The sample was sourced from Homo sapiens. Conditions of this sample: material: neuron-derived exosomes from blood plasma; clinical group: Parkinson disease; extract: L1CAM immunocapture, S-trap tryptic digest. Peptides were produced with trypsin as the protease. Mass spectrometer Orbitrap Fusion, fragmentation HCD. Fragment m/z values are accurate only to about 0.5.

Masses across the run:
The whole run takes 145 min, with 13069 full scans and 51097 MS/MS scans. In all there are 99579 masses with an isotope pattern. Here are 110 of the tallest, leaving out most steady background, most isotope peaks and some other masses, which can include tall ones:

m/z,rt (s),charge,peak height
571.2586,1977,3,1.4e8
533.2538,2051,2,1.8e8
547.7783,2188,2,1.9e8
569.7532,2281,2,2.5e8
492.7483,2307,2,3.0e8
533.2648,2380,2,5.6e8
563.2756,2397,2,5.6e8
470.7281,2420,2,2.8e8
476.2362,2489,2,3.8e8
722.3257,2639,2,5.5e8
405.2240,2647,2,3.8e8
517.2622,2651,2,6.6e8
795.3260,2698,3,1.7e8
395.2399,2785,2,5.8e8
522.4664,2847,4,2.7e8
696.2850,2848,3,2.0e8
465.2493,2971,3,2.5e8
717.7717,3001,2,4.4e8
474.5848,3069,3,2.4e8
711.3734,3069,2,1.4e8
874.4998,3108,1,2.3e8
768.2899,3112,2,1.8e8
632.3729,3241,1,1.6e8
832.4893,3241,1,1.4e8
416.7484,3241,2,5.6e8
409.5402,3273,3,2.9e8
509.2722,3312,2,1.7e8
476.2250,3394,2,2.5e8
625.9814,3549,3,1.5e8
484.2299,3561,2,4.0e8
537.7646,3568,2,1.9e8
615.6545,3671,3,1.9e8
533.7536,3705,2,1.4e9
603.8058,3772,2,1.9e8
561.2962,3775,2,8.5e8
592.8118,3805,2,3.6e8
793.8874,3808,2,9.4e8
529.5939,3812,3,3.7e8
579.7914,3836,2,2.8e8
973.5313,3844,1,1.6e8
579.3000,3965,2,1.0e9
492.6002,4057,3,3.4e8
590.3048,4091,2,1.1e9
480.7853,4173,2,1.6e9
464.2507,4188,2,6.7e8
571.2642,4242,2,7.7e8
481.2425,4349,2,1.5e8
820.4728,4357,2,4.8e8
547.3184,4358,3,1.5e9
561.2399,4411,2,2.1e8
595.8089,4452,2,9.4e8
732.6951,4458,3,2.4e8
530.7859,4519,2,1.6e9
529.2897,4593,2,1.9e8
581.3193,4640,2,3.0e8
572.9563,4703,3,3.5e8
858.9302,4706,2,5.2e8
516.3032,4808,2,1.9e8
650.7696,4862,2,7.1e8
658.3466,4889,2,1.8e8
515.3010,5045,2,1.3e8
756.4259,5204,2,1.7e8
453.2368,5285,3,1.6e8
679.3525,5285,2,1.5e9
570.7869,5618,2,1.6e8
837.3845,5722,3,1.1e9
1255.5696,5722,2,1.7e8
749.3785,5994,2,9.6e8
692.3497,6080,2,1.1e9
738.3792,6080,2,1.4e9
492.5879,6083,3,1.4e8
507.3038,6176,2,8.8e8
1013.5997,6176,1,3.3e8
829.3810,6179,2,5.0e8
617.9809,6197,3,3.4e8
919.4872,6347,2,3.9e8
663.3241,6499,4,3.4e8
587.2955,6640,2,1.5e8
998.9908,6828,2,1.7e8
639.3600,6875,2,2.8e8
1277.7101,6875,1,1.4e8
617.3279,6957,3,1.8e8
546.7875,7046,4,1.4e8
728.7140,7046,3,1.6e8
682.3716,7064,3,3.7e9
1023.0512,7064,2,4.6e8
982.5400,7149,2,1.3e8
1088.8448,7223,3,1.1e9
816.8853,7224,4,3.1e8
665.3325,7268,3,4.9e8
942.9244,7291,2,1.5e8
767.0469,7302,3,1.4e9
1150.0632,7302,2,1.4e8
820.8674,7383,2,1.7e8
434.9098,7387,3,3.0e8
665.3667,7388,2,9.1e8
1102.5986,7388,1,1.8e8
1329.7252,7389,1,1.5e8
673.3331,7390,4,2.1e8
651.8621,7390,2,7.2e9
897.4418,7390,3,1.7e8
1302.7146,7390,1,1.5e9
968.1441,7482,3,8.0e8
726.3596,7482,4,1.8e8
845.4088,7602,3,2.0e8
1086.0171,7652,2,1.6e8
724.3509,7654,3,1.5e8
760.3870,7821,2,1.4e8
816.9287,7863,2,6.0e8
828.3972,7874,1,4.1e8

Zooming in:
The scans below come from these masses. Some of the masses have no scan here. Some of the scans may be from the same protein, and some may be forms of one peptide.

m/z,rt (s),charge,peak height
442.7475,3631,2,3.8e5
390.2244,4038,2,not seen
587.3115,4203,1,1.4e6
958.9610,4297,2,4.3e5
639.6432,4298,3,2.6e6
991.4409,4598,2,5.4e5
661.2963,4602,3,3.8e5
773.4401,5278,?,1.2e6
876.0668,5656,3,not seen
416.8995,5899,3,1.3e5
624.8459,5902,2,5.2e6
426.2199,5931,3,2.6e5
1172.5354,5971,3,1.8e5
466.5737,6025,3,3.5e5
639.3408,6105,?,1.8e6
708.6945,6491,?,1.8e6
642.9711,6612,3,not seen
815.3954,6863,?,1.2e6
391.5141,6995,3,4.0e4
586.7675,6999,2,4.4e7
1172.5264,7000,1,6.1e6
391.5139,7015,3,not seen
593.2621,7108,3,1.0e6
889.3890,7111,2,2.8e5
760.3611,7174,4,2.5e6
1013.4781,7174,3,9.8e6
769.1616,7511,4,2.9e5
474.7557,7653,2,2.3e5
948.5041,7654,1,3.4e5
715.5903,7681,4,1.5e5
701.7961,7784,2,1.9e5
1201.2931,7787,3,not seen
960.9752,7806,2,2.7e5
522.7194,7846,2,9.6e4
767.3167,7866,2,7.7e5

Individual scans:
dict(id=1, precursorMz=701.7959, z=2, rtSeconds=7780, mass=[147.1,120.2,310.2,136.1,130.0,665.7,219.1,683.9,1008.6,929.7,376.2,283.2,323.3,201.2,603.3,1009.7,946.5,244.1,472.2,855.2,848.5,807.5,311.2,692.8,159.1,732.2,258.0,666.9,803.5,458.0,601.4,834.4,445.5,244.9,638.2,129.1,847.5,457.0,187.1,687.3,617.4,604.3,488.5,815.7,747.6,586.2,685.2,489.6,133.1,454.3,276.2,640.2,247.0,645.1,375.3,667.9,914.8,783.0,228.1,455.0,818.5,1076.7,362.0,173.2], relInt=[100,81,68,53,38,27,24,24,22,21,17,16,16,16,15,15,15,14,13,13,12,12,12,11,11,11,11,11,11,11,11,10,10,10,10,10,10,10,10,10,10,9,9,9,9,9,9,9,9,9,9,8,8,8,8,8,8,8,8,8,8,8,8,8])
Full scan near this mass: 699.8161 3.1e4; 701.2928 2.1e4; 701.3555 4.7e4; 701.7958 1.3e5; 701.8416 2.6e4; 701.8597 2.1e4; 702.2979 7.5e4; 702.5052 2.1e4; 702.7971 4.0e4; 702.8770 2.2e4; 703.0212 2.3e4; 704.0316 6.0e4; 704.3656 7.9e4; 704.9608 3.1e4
Interpreted peaks: y1 +Q (147.1) | y2 +Y (310.2) | b2 +DM (247.0) | b3 +E (376.2) | b5 +NL (603.3) | b7 +ED (847.5) | b8 +V (946.5) | y1-H2O (129.1) | b4-H2O (472.2) | b5-NH3 (586.2) | a2 (219.1) | precursor-H2O++ (692.8) | imm. F (120.2) | imm. Y (136.1)
Proposed sequence: DMENLEDVFYQ
Conf.: 0.99

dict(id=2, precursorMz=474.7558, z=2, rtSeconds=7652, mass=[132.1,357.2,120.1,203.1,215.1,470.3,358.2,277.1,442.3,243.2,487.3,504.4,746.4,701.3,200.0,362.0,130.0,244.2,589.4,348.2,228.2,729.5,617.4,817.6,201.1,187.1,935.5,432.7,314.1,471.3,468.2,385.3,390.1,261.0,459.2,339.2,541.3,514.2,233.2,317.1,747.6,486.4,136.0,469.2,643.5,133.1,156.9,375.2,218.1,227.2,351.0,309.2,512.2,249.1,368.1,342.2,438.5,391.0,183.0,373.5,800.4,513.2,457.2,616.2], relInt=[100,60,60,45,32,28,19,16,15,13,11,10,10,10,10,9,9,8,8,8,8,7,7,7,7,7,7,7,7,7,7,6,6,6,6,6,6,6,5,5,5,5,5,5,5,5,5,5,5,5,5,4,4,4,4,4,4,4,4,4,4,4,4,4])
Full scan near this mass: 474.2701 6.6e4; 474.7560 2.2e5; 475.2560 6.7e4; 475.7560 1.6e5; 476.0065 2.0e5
Interpreted peaks: y1 +L (132.1) | y2 +A (203.1) | b2 +LE (243.2) | b3 +N (357.2) | b4 +L (470.3) | b5 +F (617.4) | b6 +E (746.4) | y3-H2O (314.1) | b3-H2O (339.2) | b6-NH3 (729.5) | b7-NH3 (800.4) | a2 (215.1) | a4 (442.3) | a5 (589.4) | imm. F (120.1) | b3 isotope (358.2) | b4 isotope (471.3) | b6 isotope (747.6)
Proposed sequence: LENLFEAL
Conf.: 0.99

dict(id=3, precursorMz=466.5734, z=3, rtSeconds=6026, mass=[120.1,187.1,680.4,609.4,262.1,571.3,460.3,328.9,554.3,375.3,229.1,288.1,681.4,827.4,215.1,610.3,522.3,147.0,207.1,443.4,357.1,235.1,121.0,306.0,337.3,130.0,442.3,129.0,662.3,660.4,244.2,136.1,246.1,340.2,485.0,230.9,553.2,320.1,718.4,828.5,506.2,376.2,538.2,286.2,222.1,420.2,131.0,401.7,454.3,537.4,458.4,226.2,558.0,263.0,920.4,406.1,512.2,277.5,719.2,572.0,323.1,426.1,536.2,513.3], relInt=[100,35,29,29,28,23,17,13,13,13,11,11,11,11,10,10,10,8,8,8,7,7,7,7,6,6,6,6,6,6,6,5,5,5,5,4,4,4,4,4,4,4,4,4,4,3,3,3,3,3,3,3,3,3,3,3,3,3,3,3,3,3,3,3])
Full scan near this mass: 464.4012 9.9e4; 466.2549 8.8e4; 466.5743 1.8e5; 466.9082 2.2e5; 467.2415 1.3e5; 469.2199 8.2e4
Interpreted peaks: y1 +K (147.0) | y2 +D (262.1) | y3 +I (375.3) | y4 +F (522.3) | y5 +S (609.4) | y6 +A (680.4) | y7 +F (827.4) | b2 +TL (215.1) | b5 +NNQ (571.3) | b6 +F (718.4) | y1-NH3 (130.0) | y2-H2O (244.2) | y6-H2O (662.3) | b4-NH3 (426.1) | b5-H2O (553.2) | b5-NH3 (554.3) | a2 (187.1) | imm. F (120.1) | y3 isotope (376.2) | y5 isotope (610.3) | y6 isotope (681.4) | y7 isotope (828.5)
Proposed sequence: TLNNQFASFIDK
Conf.: 0.99

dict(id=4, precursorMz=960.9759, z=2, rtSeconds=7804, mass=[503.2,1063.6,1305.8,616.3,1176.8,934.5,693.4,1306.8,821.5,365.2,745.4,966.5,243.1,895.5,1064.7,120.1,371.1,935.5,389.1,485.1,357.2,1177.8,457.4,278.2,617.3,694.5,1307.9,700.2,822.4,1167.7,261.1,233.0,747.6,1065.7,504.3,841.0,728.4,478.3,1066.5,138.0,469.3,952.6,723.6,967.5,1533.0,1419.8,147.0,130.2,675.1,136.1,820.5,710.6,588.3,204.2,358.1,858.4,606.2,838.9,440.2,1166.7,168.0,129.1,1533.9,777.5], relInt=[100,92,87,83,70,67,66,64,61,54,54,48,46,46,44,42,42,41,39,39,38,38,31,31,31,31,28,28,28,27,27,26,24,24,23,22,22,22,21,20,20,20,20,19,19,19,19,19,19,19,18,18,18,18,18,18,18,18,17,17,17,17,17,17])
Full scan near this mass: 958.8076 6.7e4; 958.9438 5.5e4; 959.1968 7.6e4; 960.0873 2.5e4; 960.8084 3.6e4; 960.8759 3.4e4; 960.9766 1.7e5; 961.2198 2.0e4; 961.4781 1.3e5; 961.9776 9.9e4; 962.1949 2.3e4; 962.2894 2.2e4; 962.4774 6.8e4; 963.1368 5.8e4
Interpreted peaks: y2 +MK (278.2) | y3 +S (365.2) | y4 +L (478.3) | y6 +SQ (693.4) | y7 +Q (821.5) | y8 +L (934.5) | y9 +E (1063.6) | y10 +I (1176.8) | y11 +E (1305.8) | y13 +NL (1533.0) | b2 +[+27.9949]-TM (261.1) | b3 +Q (389.1) | b4 +N (503.2) | b5 +L (616.3) | b6 +E (745.4) | b7 +I (858.4) | y1-H2O (129.1) | b2-H2O (243.1) | b3-H2O (371.1) | b6-NH3 (728.4) | a2 (233.0) | a5 (588.3) | b1 or y1-NH3 (130.2) | b4 isotope (504.3) | b5 isotope (617.3) | y6 isotope (694.5) | y7 isotope (822.4) | y8 isotope (935.5) | y9 isotope (1064.7) | y10 isotope (1177.8) | y11 isotope (1306.8) | y13 isotope (1533.9)
Proposed sequence: [+27.9949]-TMQNLEIELQSQLSMK
Conf.: 0.70
Not ruled out: T[+27.9949]MQNLEIELQSQLSMK, probability 0.10; anything else, probability 0.20
The fragments leave the site open.

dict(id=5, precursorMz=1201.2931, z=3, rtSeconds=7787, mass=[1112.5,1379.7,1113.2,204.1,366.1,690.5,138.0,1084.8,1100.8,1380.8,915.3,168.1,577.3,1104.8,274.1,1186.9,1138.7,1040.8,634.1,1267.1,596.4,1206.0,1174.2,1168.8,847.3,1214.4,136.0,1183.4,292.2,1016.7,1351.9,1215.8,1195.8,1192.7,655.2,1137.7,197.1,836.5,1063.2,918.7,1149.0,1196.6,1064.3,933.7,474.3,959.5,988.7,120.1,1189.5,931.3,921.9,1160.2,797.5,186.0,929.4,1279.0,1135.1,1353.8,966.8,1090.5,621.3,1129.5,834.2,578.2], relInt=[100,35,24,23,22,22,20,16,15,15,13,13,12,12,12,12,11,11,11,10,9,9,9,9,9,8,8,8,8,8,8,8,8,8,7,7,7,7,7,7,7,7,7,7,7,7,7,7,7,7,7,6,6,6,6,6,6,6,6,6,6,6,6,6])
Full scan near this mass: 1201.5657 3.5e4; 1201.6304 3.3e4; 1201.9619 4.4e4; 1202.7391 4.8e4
Interpreted peaks: y8 (933.7) | y17++ (966.8) | y20++ +PPP (1112.5) | y21++ +L (1168.8) | b9 (1016.7) | b10++ +H (577.3) | b11++ +L (634.1) | b12 +L (1379.7) | b12++ (690.5) | b20++ (1100.8) | b22++ +LN (1214.4) | imm. F (120.1) | b12 isotope (1380.8)
Proposed sequence: S[+27.9949]GNTFRPEVHLLPPPSEELALNELVTLTC[+57.0215]LAR
Conf.: 0.15
Not ruled out: SGNT[+27.9949]FRPEVHLLPPPSEELALNELVTLTC[+57.0215]LAR, probability 0.15; [+27.9949]-SGNTFRPEVHLLPPPSEELALNELVTLTC[+57.0215]LAR, probability 0.10; anything else, probability 0.60
The fragments leave the site open.

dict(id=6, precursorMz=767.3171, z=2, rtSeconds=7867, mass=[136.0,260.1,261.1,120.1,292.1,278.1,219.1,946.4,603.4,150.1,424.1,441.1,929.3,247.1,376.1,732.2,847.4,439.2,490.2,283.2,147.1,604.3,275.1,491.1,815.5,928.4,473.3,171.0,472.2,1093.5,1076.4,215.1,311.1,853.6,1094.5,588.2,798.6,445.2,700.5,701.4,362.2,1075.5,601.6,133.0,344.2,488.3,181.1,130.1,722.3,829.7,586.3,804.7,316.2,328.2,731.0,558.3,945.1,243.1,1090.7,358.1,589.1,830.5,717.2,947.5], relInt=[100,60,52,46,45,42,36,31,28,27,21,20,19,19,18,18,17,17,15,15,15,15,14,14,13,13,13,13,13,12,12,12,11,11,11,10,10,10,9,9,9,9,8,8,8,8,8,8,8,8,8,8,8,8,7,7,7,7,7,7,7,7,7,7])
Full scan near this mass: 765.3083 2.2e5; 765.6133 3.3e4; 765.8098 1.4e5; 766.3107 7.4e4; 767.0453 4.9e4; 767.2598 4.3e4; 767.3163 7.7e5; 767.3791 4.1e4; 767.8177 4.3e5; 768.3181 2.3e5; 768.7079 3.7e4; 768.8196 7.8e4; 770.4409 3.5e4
Relative to scan 1, the neutral mass is about 131.04 Da heavier. The peaks in common include scan 1's b2, b3, b5, b7 and b8. Shifted by that mass: scan 1's y1 to 278.1 (y2 here), y2 to 441.1 (y3 here).
Interpreted peaks: y1 +M (150.1) | y2 +Q (278.1) | y3 +Y (441.1) | y4 +F (588.2) | b2 +DM (247.1) | b3 +E (376.1) | b4 +N (490.2) | b5 +L (603.4) | b6 +E (732.2) | b7 +D (847.4) | b8 +V (946.4) | b9 +F (1093.5) | y1-NH3 (133.0) | y2-H2O (260.1) | y3-NH3 (424.1) | b3-H2O (358.1) | b4-H2O (472.2) | b4-NH3 (473.3) | b5-NH3 (586.3) | b8-H2O (928.4) | b8-NH3 (929.3) | b9-H2O (1075.5) | b9-NH3 (1076.4) | a2 (219.1) | imm. F (120.1) | imm. Y (136.0) | b5 isotope (604.3) | b8 isotope (947.5) | b9 isotope (1094.5)
Proposed sequence: DMENLEDVFYQM
Conf.: 0.99

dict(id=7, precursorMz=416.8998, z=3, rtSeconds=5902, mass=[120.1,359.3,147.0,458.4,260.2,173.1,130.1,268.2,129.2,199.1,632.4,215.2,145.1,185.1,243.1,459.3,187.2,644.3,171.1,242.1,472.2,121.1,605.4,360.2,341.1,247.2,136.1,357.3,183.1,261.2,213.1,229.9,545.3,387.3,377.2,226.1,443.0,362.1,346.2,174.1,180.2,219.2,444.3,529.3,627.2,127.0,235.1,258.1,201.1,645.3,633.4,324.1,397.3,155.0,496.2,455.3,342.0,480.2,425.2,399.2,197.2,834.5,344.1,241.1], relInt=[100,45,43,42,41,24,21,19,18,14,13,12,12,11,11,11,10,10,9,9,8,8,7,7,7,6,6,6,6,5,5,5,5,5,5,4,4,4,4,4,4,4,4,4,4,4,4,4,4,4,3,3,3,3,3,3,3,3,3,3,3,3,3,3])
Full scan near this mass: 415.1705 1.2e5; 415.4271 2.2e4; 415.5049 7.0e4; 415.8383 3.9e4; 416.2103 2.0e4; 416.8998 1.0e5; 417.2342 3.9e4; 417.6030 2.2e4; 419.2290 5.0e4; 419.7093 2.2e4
Interpreted peaks: y1 +K (147.0) | y2 +L (260.2) | y3 +V (359.3) | y4 +V (458.4) | y5 +F (605.4) | y7 +ND (834.5) | b2 +AT (173.1) | b5 +LEN (529.3) | b6 +D (644.3) | y1-H2O (129.2) | y1-NH3 (130.1) | y2-H2O (242.1) | y2-NH3 (243.1) | b3-H2O (268.2) | a2 (145.1) | imm. F (120.1) | y3 isotope (360.2) | y4 isotope (459.3) | b6 isotope (645.3)
Proposed sequence: ATLENDFVVLK
Conf.: 0.99

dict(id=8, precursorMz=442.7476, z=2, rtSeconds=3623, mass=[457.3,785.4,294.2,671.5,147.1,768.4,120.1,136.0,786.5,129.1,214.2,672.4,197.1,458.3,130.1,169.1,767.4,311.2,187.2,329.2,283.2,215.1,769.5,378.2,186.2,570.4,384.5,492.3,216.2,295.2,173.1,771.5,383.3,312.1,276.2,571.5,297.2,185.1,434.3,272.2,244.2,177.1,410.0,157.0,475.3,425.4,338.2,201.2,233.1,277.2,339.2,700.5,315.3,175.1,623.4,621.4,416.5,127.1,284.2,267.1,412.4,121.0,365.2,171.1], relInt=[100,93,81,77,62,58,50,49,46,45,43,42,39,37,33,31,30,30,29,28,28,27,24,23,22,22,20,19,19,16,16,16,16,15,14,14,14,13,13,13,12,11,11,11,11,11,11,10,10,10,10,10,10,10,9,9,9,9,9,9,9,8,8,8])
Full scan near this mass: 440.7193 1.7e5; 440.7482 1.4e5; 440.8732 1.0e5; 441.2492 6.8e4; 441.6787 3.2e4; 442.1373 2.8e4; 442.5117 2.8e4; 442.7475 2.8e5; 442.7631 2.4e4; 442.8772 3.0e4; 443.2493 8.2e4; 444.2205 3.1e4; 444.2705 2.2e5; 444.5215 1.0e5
Interpreted peaks: y1 +K (147.1) | y2 +F (294.2) | y3 +Y (457.3) | y4 +I (570.4) | y5 +T (671.5) | y6 +N (785.4) | b2 +VN (214.2) | b3 +T (315.3) | y1-H2O (129.1) | y2-H2O (276.2) | b2-NH3 (197.1) | b3-H2O (297.2) | a2 (186.2) | imm. F (120.1) | imm. Y (136.0) | y3 isotope (458.3) | y5 isotope (672.4) | y6 isotope (786.5)
Proposed sequence: VNTIYFK
Conf.: 0.99

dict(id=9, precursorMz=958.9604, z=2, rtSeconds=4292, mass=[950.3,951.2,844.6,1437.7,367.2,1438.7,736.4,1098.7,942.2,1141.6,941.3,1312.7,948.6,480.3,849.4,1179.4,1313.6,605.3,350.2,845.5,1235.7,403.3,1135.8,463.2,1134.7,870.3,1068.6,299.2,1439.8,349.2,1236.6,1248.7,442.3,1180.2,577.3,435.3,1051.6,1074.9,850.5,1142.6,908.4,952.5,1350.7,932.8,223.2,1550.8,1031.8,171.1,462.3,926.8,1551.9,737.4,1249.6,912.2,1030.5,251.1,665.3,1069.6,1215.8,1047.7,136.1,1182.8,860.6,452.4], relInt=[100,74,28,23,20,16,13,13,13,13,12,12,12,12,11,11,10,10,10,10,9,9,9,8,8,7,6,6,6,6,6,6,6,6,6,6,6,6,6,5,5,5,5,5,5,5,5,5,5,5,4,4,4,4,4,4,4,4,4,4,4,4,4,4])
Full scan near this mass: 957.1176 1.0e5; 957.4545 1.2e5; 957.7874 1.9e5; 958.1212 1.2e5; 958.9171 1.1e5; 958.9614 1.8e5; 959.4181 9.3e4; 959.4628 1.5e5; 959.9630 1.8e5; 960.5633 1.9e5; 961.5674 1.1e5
Interpreted peaks: y3 +NNR (403.3) | y6 +SMD (736.4) | y7 +L (849.4) | y8 +V (948.6) | y10 +SV (1134.7) | y11 +T (1235.7) | y12 +D (1350.7) | y13 +S (1437.7) | y14 +I (1550.8) | y15++ +H (844.6) | b3 +QTH (367.2) | b4 +I (480.3) | b10 (1068.6) | y9-NH3 (1030.5) | b3-H2O (349.2) | b3-NH3 (350.2) | b4-H2O (462.3) | b4-NH3 (463.2) | b6-NH3 (665.3) | b9-NH3 (952.5) | b10-NH3 (1051.6) | a4 (452.4) | precursor-H2O++ (950.3) | y6 isotope (737.4) | y7 isotope (850.5) | b10 isotope (1069.6) | y11 isotope (1236.6) | y13 isotope (1438.7) | y14 isotope (1551.9)
Proposed sequence: QTHISDTSVVLSMDNNR
Conf.: 0.99

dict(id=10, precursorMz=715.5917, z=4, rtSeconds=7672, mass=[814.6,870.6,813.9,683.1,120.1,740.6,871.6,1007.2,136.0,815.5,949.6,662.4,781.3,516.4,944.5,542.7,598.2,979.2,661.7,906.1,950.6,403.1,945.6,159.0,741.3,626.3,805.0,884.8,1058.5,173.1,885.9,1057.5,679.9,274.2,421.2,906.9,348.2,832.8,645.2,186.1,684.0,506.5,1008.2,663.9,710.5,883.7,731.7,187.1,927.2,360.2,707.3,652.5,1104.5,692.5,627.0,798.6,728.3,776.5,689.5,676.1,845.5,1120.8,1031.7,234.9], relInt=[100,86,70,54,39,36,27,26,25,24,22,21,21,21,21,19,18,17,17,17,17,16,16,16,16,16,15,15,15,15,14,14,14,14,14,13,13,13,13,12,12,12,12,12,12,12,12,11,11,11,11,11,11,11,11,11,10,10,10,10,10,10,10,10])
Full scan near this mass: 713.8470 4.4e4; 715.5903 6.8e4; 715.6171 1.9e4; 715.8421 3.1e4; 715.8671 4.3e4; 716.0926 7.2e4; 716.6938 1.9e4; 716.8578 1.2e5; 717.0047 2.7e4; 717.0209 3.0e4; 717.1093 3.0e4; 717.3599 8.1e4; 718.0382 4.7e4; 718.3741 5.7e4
Interpreted peaks: y3 +QGR (360.2) | y5 +EY (652.5) | y6 +E (781.3) | y7 +Y (944.5) | y8 +L (1057.5) | y11++ +LGH (683.1) | y12++ +D (740.6) | y14++ +IF (870.6) | y15++ +A (906.1) | y17++ +DS (1007.2) | b2 +WS (274.2) | b3 +F (421.2) | b5 +LQ (662.4) | b19++ (1104.5) | b3-H2O (403.1) | b14++ or y13-H2O++ (805.0) | y13++ or y21+++ (813.9) | y16++ or b17-H2O++ (949.6) | imm. F (120.1) | imm. Y (136.0) | y7 isotope (945.6)
Proposed sequence: WSFLQGQDSAIFDLGHLYEEYQGR
Conf.: 0.99

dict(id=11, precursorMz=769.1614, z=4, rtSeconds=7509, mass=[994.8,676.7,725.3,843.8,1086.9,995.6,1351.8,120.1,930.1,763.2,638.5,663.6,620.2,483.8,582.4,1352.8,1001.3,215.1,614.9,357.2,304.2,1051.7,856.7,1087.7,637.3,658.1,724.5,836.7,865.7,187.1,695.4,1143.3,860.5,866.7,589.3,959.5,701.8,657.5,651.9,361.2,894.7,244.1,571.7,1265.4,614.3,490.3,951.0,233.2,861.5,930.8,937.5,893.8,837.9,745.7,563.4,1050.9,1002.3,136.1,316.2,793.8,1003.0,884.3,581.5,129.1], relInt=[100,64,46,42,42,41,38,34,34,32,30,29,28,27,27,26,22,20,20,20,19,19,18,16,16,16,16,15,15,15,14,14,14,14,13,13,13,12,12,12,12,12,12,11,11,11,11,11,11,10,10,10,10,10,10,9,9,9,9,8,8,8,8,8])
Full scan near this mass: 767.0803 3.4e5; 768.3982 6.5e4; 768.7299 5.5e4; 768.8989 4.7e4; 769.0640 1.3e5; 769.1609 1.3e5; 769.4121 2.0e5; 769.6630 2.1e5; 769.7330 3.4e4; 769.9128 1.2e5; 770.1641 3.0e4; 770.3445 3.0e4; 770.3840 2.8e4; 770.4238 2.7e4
Interpreted peaks: y2 +LT (233.2) | b10++ (563.4) | b11++ +L (620.2) | b12 +L (1351.8) | b12++ (676.7) | b16++ (865.7) | b17++ +E (930.1) | b18++ +E (994.8) | b21++ +LAL (1143.3) | b23+++ +NE (843.8) | b5-NH3 (490.3) | b6 or b18+++ (663.6) | b16-H2O++ or y23+++ (856.7) | y10 or b20++ (1086.9) | b12 isotope (1352.8)
Proposed sequence: SGNTFRPEVHLLPPPSEELALNELVTLT
Conf.: 0.99

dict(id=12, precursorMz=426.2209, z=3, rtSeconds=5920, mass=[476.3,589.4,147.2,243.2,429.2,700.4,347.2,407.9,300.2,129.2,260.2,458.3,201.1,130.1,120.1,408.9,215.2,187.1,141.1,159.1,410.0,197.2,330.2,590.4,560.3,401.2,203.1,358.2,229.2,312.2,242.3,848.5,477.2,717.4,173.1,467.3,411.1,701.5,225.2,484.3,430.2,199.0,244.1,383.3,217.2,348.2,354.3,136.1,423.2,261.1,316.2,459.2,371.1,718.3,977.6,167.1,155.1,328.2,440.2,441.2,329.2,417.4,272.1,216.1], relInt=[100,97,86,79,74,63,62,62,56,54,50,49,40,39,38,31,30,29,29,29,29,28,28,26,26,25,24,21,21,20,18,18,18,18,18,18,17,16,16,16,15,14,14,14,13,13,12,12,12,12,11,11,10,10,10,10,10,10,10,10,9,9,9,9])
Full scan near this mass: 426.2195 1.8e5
Interpreted peaks: y1 +K (147.2) | y2 +L (260.2) | y3 +S (347.2) | y4 +E (476.3) | y5 +I (589.4) | y6 +Q (717.4) | y7 +M (848.5) | y8 +E (977.6) | b2 +AD (187.1) | b3 +L (300.2) | b4 +E (429.2) | b5 +M (560.3) | y1-H2O (129.2) | y2-NH3 (243.2) | y4-H2O (458.3) | a2 (159.1) | b7++ or a4 (401.2) | b4 isotope (430.2) | y4-H2O isotope (459.2) | y4 isotope (477.2) | y5 isotope (590.4) | y6 isotope (718.3)
Proposed sequence: ADLEMQIESLK
Conf.: 0.99

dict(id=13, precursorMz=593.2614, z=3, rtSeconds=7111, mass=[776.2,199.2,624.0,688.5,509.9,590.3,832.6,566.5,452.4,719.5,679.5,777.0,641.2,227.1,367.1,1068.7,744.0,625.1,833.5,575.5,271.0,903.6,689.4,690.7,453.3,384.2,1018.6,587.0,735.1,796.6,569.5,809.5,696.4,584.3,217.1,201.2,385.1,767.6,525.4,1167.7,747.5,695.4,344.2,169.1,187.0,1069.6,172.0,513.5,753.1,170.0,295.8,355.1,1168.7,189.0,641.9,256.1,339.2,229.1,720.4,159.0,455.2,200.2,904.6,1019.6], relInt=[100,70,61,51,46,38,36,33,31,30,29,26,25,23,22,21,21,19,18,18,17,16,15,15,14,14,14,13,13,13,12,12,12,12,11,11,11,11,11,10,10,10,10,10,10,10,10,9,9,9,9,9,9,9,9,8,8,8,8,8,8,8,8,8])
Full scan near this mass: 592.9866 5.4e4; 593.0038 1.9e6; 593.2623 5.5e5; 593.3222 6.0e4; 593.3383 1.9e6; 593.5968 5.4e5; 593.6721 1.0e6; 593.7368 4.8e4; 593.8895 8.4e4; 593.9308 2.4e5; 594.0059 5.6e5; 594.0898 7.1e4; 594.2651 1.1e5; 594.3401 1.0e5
Interpreted peaks: y4 (590.3) | y4++ (295.8) | y5 +E (719.5) | y6 +L (832.6) | y7 +A (903.6) | y7++ (452.4) | y8 +D (1018.6) | y8++ (509.9) | y9++ +L (566.5) | y10++ +D (624.0) | y11++ +E (688.5) | y12++ +E (753.1) | y13++ +S (796.6) | b2 +EG (187.0) | b3-H2O (256.1) | y5 isotope (720.4) | y6 isotope (833.5) | y7 isotope (904.6) | y8 isotope (1019.6)
Proposed sequence: EGSEEDLDALEHMFR
Conf.: 0.99

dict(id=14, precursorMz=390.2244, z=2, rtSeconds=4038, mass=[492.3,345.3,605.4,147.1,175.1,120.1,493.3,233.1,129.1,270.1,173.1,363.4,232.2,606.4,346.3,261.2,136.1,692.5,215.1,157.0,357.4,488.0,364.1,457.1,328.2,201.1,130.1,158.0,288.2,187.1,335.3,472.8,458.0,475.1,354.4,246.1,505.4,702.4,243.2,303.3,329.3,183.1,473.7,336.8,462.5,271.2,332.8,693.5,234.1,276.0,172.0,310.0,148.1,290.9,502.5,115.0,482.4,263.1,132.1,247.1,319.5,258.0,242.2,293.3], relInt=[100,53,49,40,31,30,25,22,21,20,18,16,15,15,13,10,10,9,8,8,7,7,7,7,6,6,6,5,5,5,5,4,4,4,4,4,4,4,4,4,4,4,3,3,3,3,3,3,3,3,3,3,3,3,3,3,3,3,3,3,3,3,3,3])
Interpreted peaks: y2 +GR (232.2) | y3 +L (345.3) | y4 +F (492.3) | y5 +L (605.4) | y6 +S (692.5) | b3 +SSL (288.2) | y2-NH3 (215.1) | y3-NH3 (328.2) | b3-H2O (270.1) | a2 (147.1) | b2 or y1 (175.1) | imm. F (120.1) | y4 isotope (493.3) | y5 isotope (606.4) | y6 isotope (693.5)
Proposed sequence: SSLFLGR
Conf.: 0.99

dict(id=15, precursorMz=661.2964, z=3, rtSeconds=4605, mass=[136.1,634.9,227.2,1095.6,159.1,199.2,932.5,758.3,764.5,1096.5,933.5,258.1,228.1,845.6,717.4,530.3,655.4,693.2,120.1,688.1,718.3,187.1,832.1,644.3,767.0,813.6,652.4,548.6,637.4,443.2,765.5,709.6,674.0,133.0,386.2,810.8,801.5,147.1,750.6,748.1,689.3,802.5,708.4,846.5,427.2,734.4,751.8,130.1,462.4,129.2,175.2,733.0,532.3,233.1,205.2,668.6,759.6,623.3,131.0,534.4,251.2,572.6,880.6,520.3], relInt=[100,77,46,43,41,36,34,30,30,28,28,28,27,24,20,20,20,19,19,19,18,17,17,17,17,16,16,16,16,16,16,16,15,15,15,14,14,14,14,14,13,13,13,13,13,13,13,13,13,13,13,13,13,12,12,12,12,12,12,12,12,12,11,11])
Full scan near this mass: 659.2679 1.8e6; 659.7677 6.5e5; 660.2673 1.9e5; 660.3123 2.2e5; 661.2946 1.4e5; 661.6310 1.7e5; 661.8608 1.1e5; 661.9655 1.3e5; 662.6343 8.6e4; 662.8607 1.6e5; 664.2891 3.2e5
Interpreted peaks: y2 +VS (205.2) | b2 +SA (159.1) | b3 +V (258.1) | b4 +Q (386.2) | b5 +G (443.2) | b7 +PP (637.4) | b14++ (764.5) | y2-H2O (187.1) | imm. Y (136.1)
Proposed sequence: SAVQGPPERDLC[+57.0215]GC[+57.0215]YSVS
Conf.: 0.99

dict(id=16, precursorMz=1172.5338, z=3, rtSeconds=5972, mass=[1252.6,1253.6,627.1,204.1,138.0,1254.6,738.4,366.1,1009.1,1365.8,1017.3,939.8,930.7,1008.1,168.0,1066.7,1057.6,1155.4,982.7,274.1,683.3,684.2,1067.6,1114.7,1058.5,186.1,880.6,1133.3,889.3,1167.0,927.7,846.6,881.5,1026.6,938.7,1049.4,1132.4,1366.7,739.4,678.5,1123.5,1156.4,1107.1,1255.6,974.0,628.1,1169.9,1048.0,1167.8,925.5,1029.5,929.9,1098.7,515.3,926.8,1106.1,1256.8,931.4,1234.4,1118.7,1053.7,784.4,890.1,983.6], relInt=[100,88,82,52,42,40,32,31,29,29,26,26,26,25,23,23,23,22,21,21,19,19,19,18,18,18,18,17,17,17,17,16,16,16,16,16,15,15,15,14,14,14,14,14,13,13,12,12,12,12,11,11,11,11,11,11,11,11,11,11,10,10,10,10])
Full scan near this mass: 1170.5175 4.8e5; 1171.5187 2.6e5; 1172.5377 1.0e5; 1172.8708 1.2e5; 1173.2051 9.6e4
Interpreted peaks: y2 +GK (204.1) | y6 (738.4) | y10 (1155.4) | y11 +P (1252.6) | y11++ (627.1) | y12 +L (1365.8) | y12++ (683.3) | b15++ (846.6) | b17++ +SV (939.8) | b19++ +SS (1026.6) | y2-H2O (186.1) | b17-H2O++ (930.7) | b18-H2O++ (974.0) | b21-H2O++ or a11 (1123.5) | y6 isotope (739.4) | y10 isotope (1156.4) | y11 isotope (1253.6) | y12 isotope (1366.7)
Proposed sequence: SAVQ[+0.9840]GPPERDLC[+57.0215]GC[+57.0215]YSVSSVLPGC[+57.0215]AEPWNHGK
Conf.: 0.15
Not ruled out: SAVQGPPER[+0.9840]DLC[+57.0215]GC[+57.0215]YSVSSVLPGC[+57.0215]AEPWNHGK, probability 0.15; anything else, probability 0.70
The fragments leave the site open.

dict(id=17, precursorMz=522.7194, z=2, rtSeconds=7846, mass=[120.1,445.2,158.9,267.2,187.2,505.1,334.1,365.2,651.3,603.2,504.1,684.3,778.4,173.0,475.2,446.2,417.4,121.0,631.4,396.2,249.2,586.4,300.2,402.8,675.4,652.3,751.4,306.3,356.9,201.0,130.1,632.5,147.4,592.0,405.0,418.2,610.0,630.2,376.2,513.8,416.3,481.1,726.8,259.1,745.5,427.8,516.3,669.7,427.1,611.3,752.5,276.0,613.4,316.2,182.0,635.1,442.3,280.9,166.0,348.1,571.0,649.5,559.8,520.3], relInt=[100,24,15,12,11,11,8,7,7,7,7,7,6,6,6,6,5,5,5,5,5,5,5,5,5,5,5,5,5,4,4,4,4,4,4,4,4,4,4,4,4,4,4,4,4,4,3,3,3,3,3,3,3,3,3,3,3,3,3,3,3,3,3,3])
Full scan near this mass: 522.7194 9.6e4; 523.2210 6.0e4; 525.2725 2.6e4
Interpreted peaks: y2 +FT (267.2) | b2 +DA (187.2) | b3 +E (316.2) | b4 +E (445.2) | b5 +W (631.4) | b6 +F (778.4) | y2-H2O (249.2) | b4 isotope (446.2)
Proposed sequence: DAEEWFFT
Conf.: 0.99

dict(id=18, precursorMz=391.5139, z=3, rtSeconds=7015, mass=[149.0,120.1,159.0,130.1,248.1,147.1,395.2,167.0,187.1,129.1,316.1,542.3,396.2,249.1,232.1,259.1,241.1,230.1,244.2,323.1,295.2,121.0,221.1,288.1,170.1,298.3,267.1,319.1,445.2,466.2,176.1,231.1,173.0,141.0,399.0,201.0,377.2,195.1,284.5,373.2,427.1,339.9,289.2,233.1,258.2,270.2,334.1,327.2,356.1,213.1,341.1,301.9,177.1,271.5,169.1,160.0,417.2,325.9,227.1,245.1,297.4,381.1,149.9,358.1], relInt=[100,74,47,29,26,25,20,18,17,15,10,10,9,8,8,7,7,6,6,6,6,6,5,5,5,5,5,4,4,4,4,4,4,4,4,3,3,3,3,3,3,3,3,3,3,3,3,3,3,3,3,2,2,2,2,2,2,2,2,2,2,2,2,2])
Compared with scan 17, the neutral mass is about 128.10 Da heavier. Recurring here: that scan's b2, b3 and b4. Moved by the same mass: that scan's y2 to 395.2 (y3 here).
Interpreted peaks: y1 +K (147.1) | y2 +T (248.1) | y3 +F (395.2) | y4 +F (542.3) | b2 +DA (187.1) | b3 +E (316.1) | b4 +E (445.2) | y1-H2O (129.1) | y1-NH3 (130.1) | y3-H2O (377.2) | b2-H2O (169.1) | a3 (288.1) | imm. F (120.1)
Proposed sequence: DAEEWFFTK
Conf.: 0.99

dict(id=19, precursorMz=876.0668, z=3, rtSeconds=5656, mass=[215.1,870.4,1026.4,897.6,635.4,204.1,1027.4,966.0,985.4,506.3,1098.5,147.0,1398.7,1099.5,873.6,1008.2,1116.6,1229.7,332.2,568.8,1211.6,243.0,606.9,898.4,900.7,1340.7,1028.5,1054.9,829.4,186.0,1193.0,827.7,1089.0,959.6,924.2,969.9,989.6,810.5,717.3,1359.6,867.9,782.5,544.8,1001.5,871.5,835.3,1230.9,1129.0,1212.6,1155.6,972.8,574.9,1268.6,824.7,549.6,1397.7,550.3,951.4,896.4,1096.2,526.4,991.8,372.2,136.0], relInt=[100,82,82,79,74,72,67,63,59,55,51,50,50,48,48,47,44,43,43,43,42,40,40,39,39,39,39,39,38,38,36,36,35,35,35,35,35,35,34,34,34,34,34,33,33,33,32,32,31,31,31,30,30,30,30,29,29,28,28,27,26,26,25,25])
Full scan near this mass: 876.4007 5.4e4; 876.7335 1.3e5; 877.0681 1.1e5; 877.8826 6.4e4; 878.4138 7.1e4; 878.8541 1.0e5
Interpreted peaks: nothing assigned
Proposed sequence: none found

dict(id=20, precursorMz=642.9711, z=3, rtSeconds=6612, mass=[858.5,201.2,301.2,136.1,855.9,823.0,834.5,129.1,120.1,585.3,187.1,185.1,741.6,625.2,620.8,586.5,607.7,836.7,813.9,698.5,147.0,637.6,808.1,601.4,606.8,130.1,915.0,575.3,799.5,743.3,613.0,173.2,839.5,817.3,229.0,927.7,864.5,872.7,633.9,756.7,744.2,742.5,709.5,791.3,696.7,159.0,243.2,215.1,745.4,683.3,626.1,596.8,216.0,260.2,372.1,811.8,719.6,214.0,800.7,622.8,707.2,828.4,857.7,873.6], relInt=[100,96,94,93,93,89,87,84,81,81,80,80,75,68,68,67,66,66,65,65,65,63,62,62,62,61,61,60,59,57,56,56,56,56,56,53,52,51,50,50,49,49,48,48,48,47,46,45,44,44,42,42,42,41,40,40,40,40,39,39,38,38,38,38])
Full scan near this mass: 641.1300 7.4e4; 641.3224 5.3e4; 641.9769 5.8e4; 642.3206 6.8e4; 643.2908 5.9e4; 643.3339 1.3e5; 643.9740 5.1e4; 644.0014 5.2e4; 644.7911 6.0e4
Interpreted peaks: y1 +K (147.0) | y3 +PG (301.2) | y8 (743.3) | b3 +QEN (372.1) | b16++ (813.9)
Proposed sequence: QENGMPEEPATTARGGPGK
Conf.: 0.90

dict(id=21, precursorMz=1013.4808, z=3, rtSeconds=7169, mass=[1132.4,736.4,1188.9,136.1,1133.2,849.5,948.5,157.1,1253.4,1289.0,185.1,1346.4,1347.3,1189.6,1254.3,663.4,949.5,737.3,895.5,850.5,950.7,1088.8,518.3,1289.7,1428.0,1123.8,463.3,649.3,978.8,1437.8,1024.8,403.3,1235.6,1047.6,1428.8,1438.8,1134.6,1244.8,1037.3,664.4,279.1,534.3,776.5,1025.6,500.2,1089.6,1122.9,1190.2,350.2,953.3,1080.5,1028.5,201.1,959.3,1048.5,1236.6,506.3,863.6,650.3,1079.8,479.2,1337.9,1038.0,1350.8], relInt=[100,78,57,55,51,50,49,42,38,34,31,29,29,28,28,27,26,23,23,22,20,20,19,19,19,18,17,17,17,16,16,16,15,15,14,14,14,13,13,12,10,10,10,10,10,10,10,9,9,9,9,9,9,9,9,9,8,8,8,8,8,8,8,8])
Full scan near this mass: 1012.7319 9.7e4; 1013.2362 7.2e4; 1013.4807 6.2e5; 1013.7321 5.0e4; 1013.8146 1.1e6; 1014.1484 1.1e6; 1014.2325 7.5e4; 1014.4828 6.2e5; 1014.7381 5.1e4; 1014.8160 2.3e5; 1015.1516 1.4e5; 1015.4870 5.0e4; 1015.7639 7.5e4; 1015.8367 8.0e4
Relative to scan 9, this peptide measures about 1121.51 Da heavier. Shared peaks include scan 9's y3, y6, y7, y8, y10, y11, y12 and y13.
Interpreted peaks: y3 +NNR (403.3) | y4 +D (518.3) | y5 +M (649.3) | y6 +S (736.4) | y7 +L (849.5) | y8 +V (948.5) | y9 +V (1047.6) | y10 +S (1134.6) | y11 +T (1235.6) | y12 +D (1350.8) | y13 +S (1437.8) | y17++ (959.3) | y18++ +M (1024.8) | y19++ +Q (1088.8) | y20++ +S (1132.4) | y21++ +L (1188.9) | y22++ +E (1253.4) | y23++ +A (1289.0) | y24++ +D (1346.4) | y25++ +Y (1428.0) | b2 +AL (185.1) | b4 +YD (463.3) | b5 +A (534.3) | b6 +E (663.4) | b7 +L (776.5) | b8 +S (863.6) | b17++ (953.3) | y4-H2O (500.2) | y24-NH3++ (1337.9) | a5 (506.3) | y1-H2O or a2 (157.1) | imm. Y (136.1) | y5 isotope (650.3) | b6 isotope (664.4) | y6 isotope (737.3) | y7 isotope (850.5) | y8 isotope (949.5) | y9 isotope (1048.5) | y11 isotope (1236.6) | y13 isotope (1438.8)
Proposed sequence: ALYDAELSQMQTHISDTSVVLSMDNNR
Conf.: 0.99

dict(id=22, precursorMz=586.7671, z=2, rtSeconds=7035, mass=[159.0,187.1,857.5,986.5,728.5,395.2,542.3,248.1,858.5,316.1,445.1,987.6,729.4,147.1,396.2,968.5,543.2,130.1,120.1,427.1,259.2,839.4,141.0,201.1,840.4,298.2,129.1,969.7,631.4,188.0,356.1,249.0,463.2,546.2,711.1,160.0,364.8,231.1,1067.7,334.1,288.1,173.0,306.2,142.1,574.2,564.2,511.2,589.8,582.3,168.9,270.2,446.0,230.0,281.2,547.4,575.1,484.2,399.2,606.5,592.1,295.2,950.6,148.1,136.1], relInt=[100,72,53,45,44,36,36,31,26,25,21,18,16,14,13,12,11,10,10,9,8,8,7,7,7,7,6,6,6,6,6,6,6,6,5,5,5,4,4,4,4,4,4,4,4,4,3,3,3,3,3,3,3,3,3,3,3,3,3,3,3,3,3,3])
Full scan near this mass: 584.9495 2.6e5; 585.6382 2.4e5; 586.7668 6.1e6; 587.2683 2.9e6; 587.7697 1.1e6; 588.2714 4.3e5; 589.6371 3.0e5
The same neutral mass as scan 18, in a different charge state and at about the same time. The peaks in common include that scan's b2, b3, b4, y1, y2, y3 and y4.
Interpreted peaks: y1 +K (147.1) | y2 +T (248.1) | y3 +F (395.2) | y4 +F (542.3) | y5 +W (728.5) | y5++ (364.8) | y6 +E (857.5) | y7 +E (986.5) | b2 +DA (187.1) | b3 +E (316.1) | b4 +E (445.1) | b5 +W (631.4) | y1-H2O (129.1) | y1-NH3 (130.1) | y2-NH3 (231.1) | y6-H2O (839.4) | y7-H2O (968.5) | b3-H2O (298.2) | b4-H2O (427.1) | a3 (288.1) | imm. F (120.1) | y3 isotope (396.2) | b4 isotope (446.0) | y4 isotope (543.2) | y5 isotope (729.4) | y6 isotope (858.5) | y7-H2O isotope (969.7) | y7 isotope (987.6)
Proposed sequence: DAEEWFFTK
Conf.: 0.99

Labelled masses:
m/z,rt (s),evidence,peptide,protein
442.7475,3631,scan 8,VNTIYFK,SERPINC1
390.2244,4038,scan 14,SSLFLGR,DUSP14
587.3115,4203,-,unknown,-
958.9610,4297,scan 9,QTHISDTSVVLSMDNNR,"KRT6B (or a close relative), a contaminant"
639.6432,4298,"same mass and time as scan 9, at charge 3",QTHISDTSVVLSMDNNR,"KRT6B (or a close relative), a contaminant"
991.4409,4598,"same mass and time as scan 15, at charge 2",SAVQGPPERDLC[+57.0215]GC[+57.0215]YSVS,IGHA1 (or a close relative)
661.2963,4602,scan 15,SAVQGPPERDLC[+57.0215]GC[+57.0215]YSVS,IGHA1 (or a close relative)
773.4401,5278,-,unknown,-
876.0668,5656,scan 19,unknown,-
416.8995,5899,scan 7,ATLENDFVVLK,"KRT78 (or a close relative), a contaminant"
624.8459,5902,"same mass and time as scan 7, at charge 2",ATLENDFVVLK,"KRT78 (or a close relative), a contaminant"
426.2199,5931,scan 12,ADLEMQIESLK,"KRT14 (or a close relative), a contaminant"
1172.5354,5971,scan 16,SAVQ[+0.9840]GPPERDLC[+57.0215]GC[+57.0215]YSVSSVLPGC[+57.0215]AEPWNHGK (only a guess),"IGHA1, if the peptide is right"
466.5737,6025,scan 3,TLNNQFASFIDK,"KRT78 (or a close relative), a contaminant"
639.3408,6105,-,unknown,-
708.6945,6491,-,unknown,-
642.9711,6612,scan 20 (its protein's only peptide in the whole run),QENGMPEEPATTARGGPGK,PAK4 (rests on one peptide)
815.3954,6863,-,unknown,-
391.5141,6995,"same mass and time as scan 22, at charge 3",DAEEWFFTK,"KRT14 (or a close relative), a contaminant"
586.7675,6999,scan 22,DAEEWFFTK,"KRT14 (or a close relative), a contaminant"
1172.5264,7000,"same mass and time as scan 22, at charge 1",DAEEWFFTK,"KRT14 (or a close relative), a contaminant"
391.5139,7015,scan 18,DAEEWFFTK,"KRT14 (or a close relative), a contaminant"
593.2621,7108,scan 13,EGSEEDLDALEHMFR,"CASP14, a contaminant"
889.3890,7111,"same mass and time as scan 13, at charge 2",EGSEEDLDALEHMFR,"CASP14, a contaminant"
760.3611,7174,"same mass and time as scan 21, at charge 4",ALYDAELSQMQTHISDTSVVLSMDNNR,"KRT6B (or a close relative), a contaminant"
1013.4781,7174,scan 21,ALYDAELSQMQTHISDTSVVLSMDNNR,"KRT6B (or a close relative), a contaminant"
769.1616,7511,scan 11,SGNTFRPEVHLLPPPSEELALNELVTLT,IGHA1 (or a close relative)
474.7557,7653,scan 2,LENLFEAL,"CASP14, a contaminant"
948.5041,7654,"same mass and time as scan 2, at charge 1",LENLFEAL,"CASP14, a contaminant"
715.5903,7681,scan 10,WSFLQGQDSAIFDLGHLYEEYQGR,"KRT80 (or a close relative), a contaminant"
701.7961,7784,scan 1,DMENLEDVFYQ,CFB
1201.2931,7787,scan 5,S[+27.9949]GNTFRPEVHLLPPPSEELALNELVTLTC[+57.0215]LAR (only a guess),"IGHA1 (or a close relative), if the peptide is right"
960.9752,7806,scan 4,[+27.9949]-TMQNLEIELQSQLSMK (site uncertain),"KRT14 (or a close relative), a contaminant"
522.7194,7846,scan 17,DAEEWFFT,"KRT14 (or a close relative), a contaminant"
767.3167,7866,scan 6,DMENLEDVFYQM,CFB

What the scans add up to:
- Scans 1 and 6: 2 peptides of Complement factor B (CFB, P00751). These scans cover residues 457-468 of its 764 residues.
- Scans 2 and 13: 2 peptides of Caspase-14 (CASP14, P31944), a common contaminant. These scans cover residues 30-44 and 105-112 of its 242 residues.
- Scans 3 and 7: 2 peptides of Keratin, type II cytoskeletal 78 (KRT78, Q8N1N4), a common contaminant. These scans cover residues 117-128 and 209-219 of its 520 residues.
- Scans 4, 12, 17, 18 and 22: 4 peptides of Keratin, type I cytoskeletal 14 (KRT14, P02533), a common contaminant. These scans cover residues 233-243, 301-309 and 337-352 of its 472 residues.
- Scans 9 and 21: 2 peptides of Keratin, type II cytoskeletal 6B (KRT6B, P04259), a common contaminant. These scans cover residues 300-326 of its 564 residues. Each could also come from a close relative.
- Scans 11 and 15: 2 peptides of Immunoglobulin heavy constant alpha 1 (IGHA1, P01876). These scans cover residues 169-186 and 222-249 of its 398 residues. Each could also come from a close relative. Scans 5 and 16 may belong here too.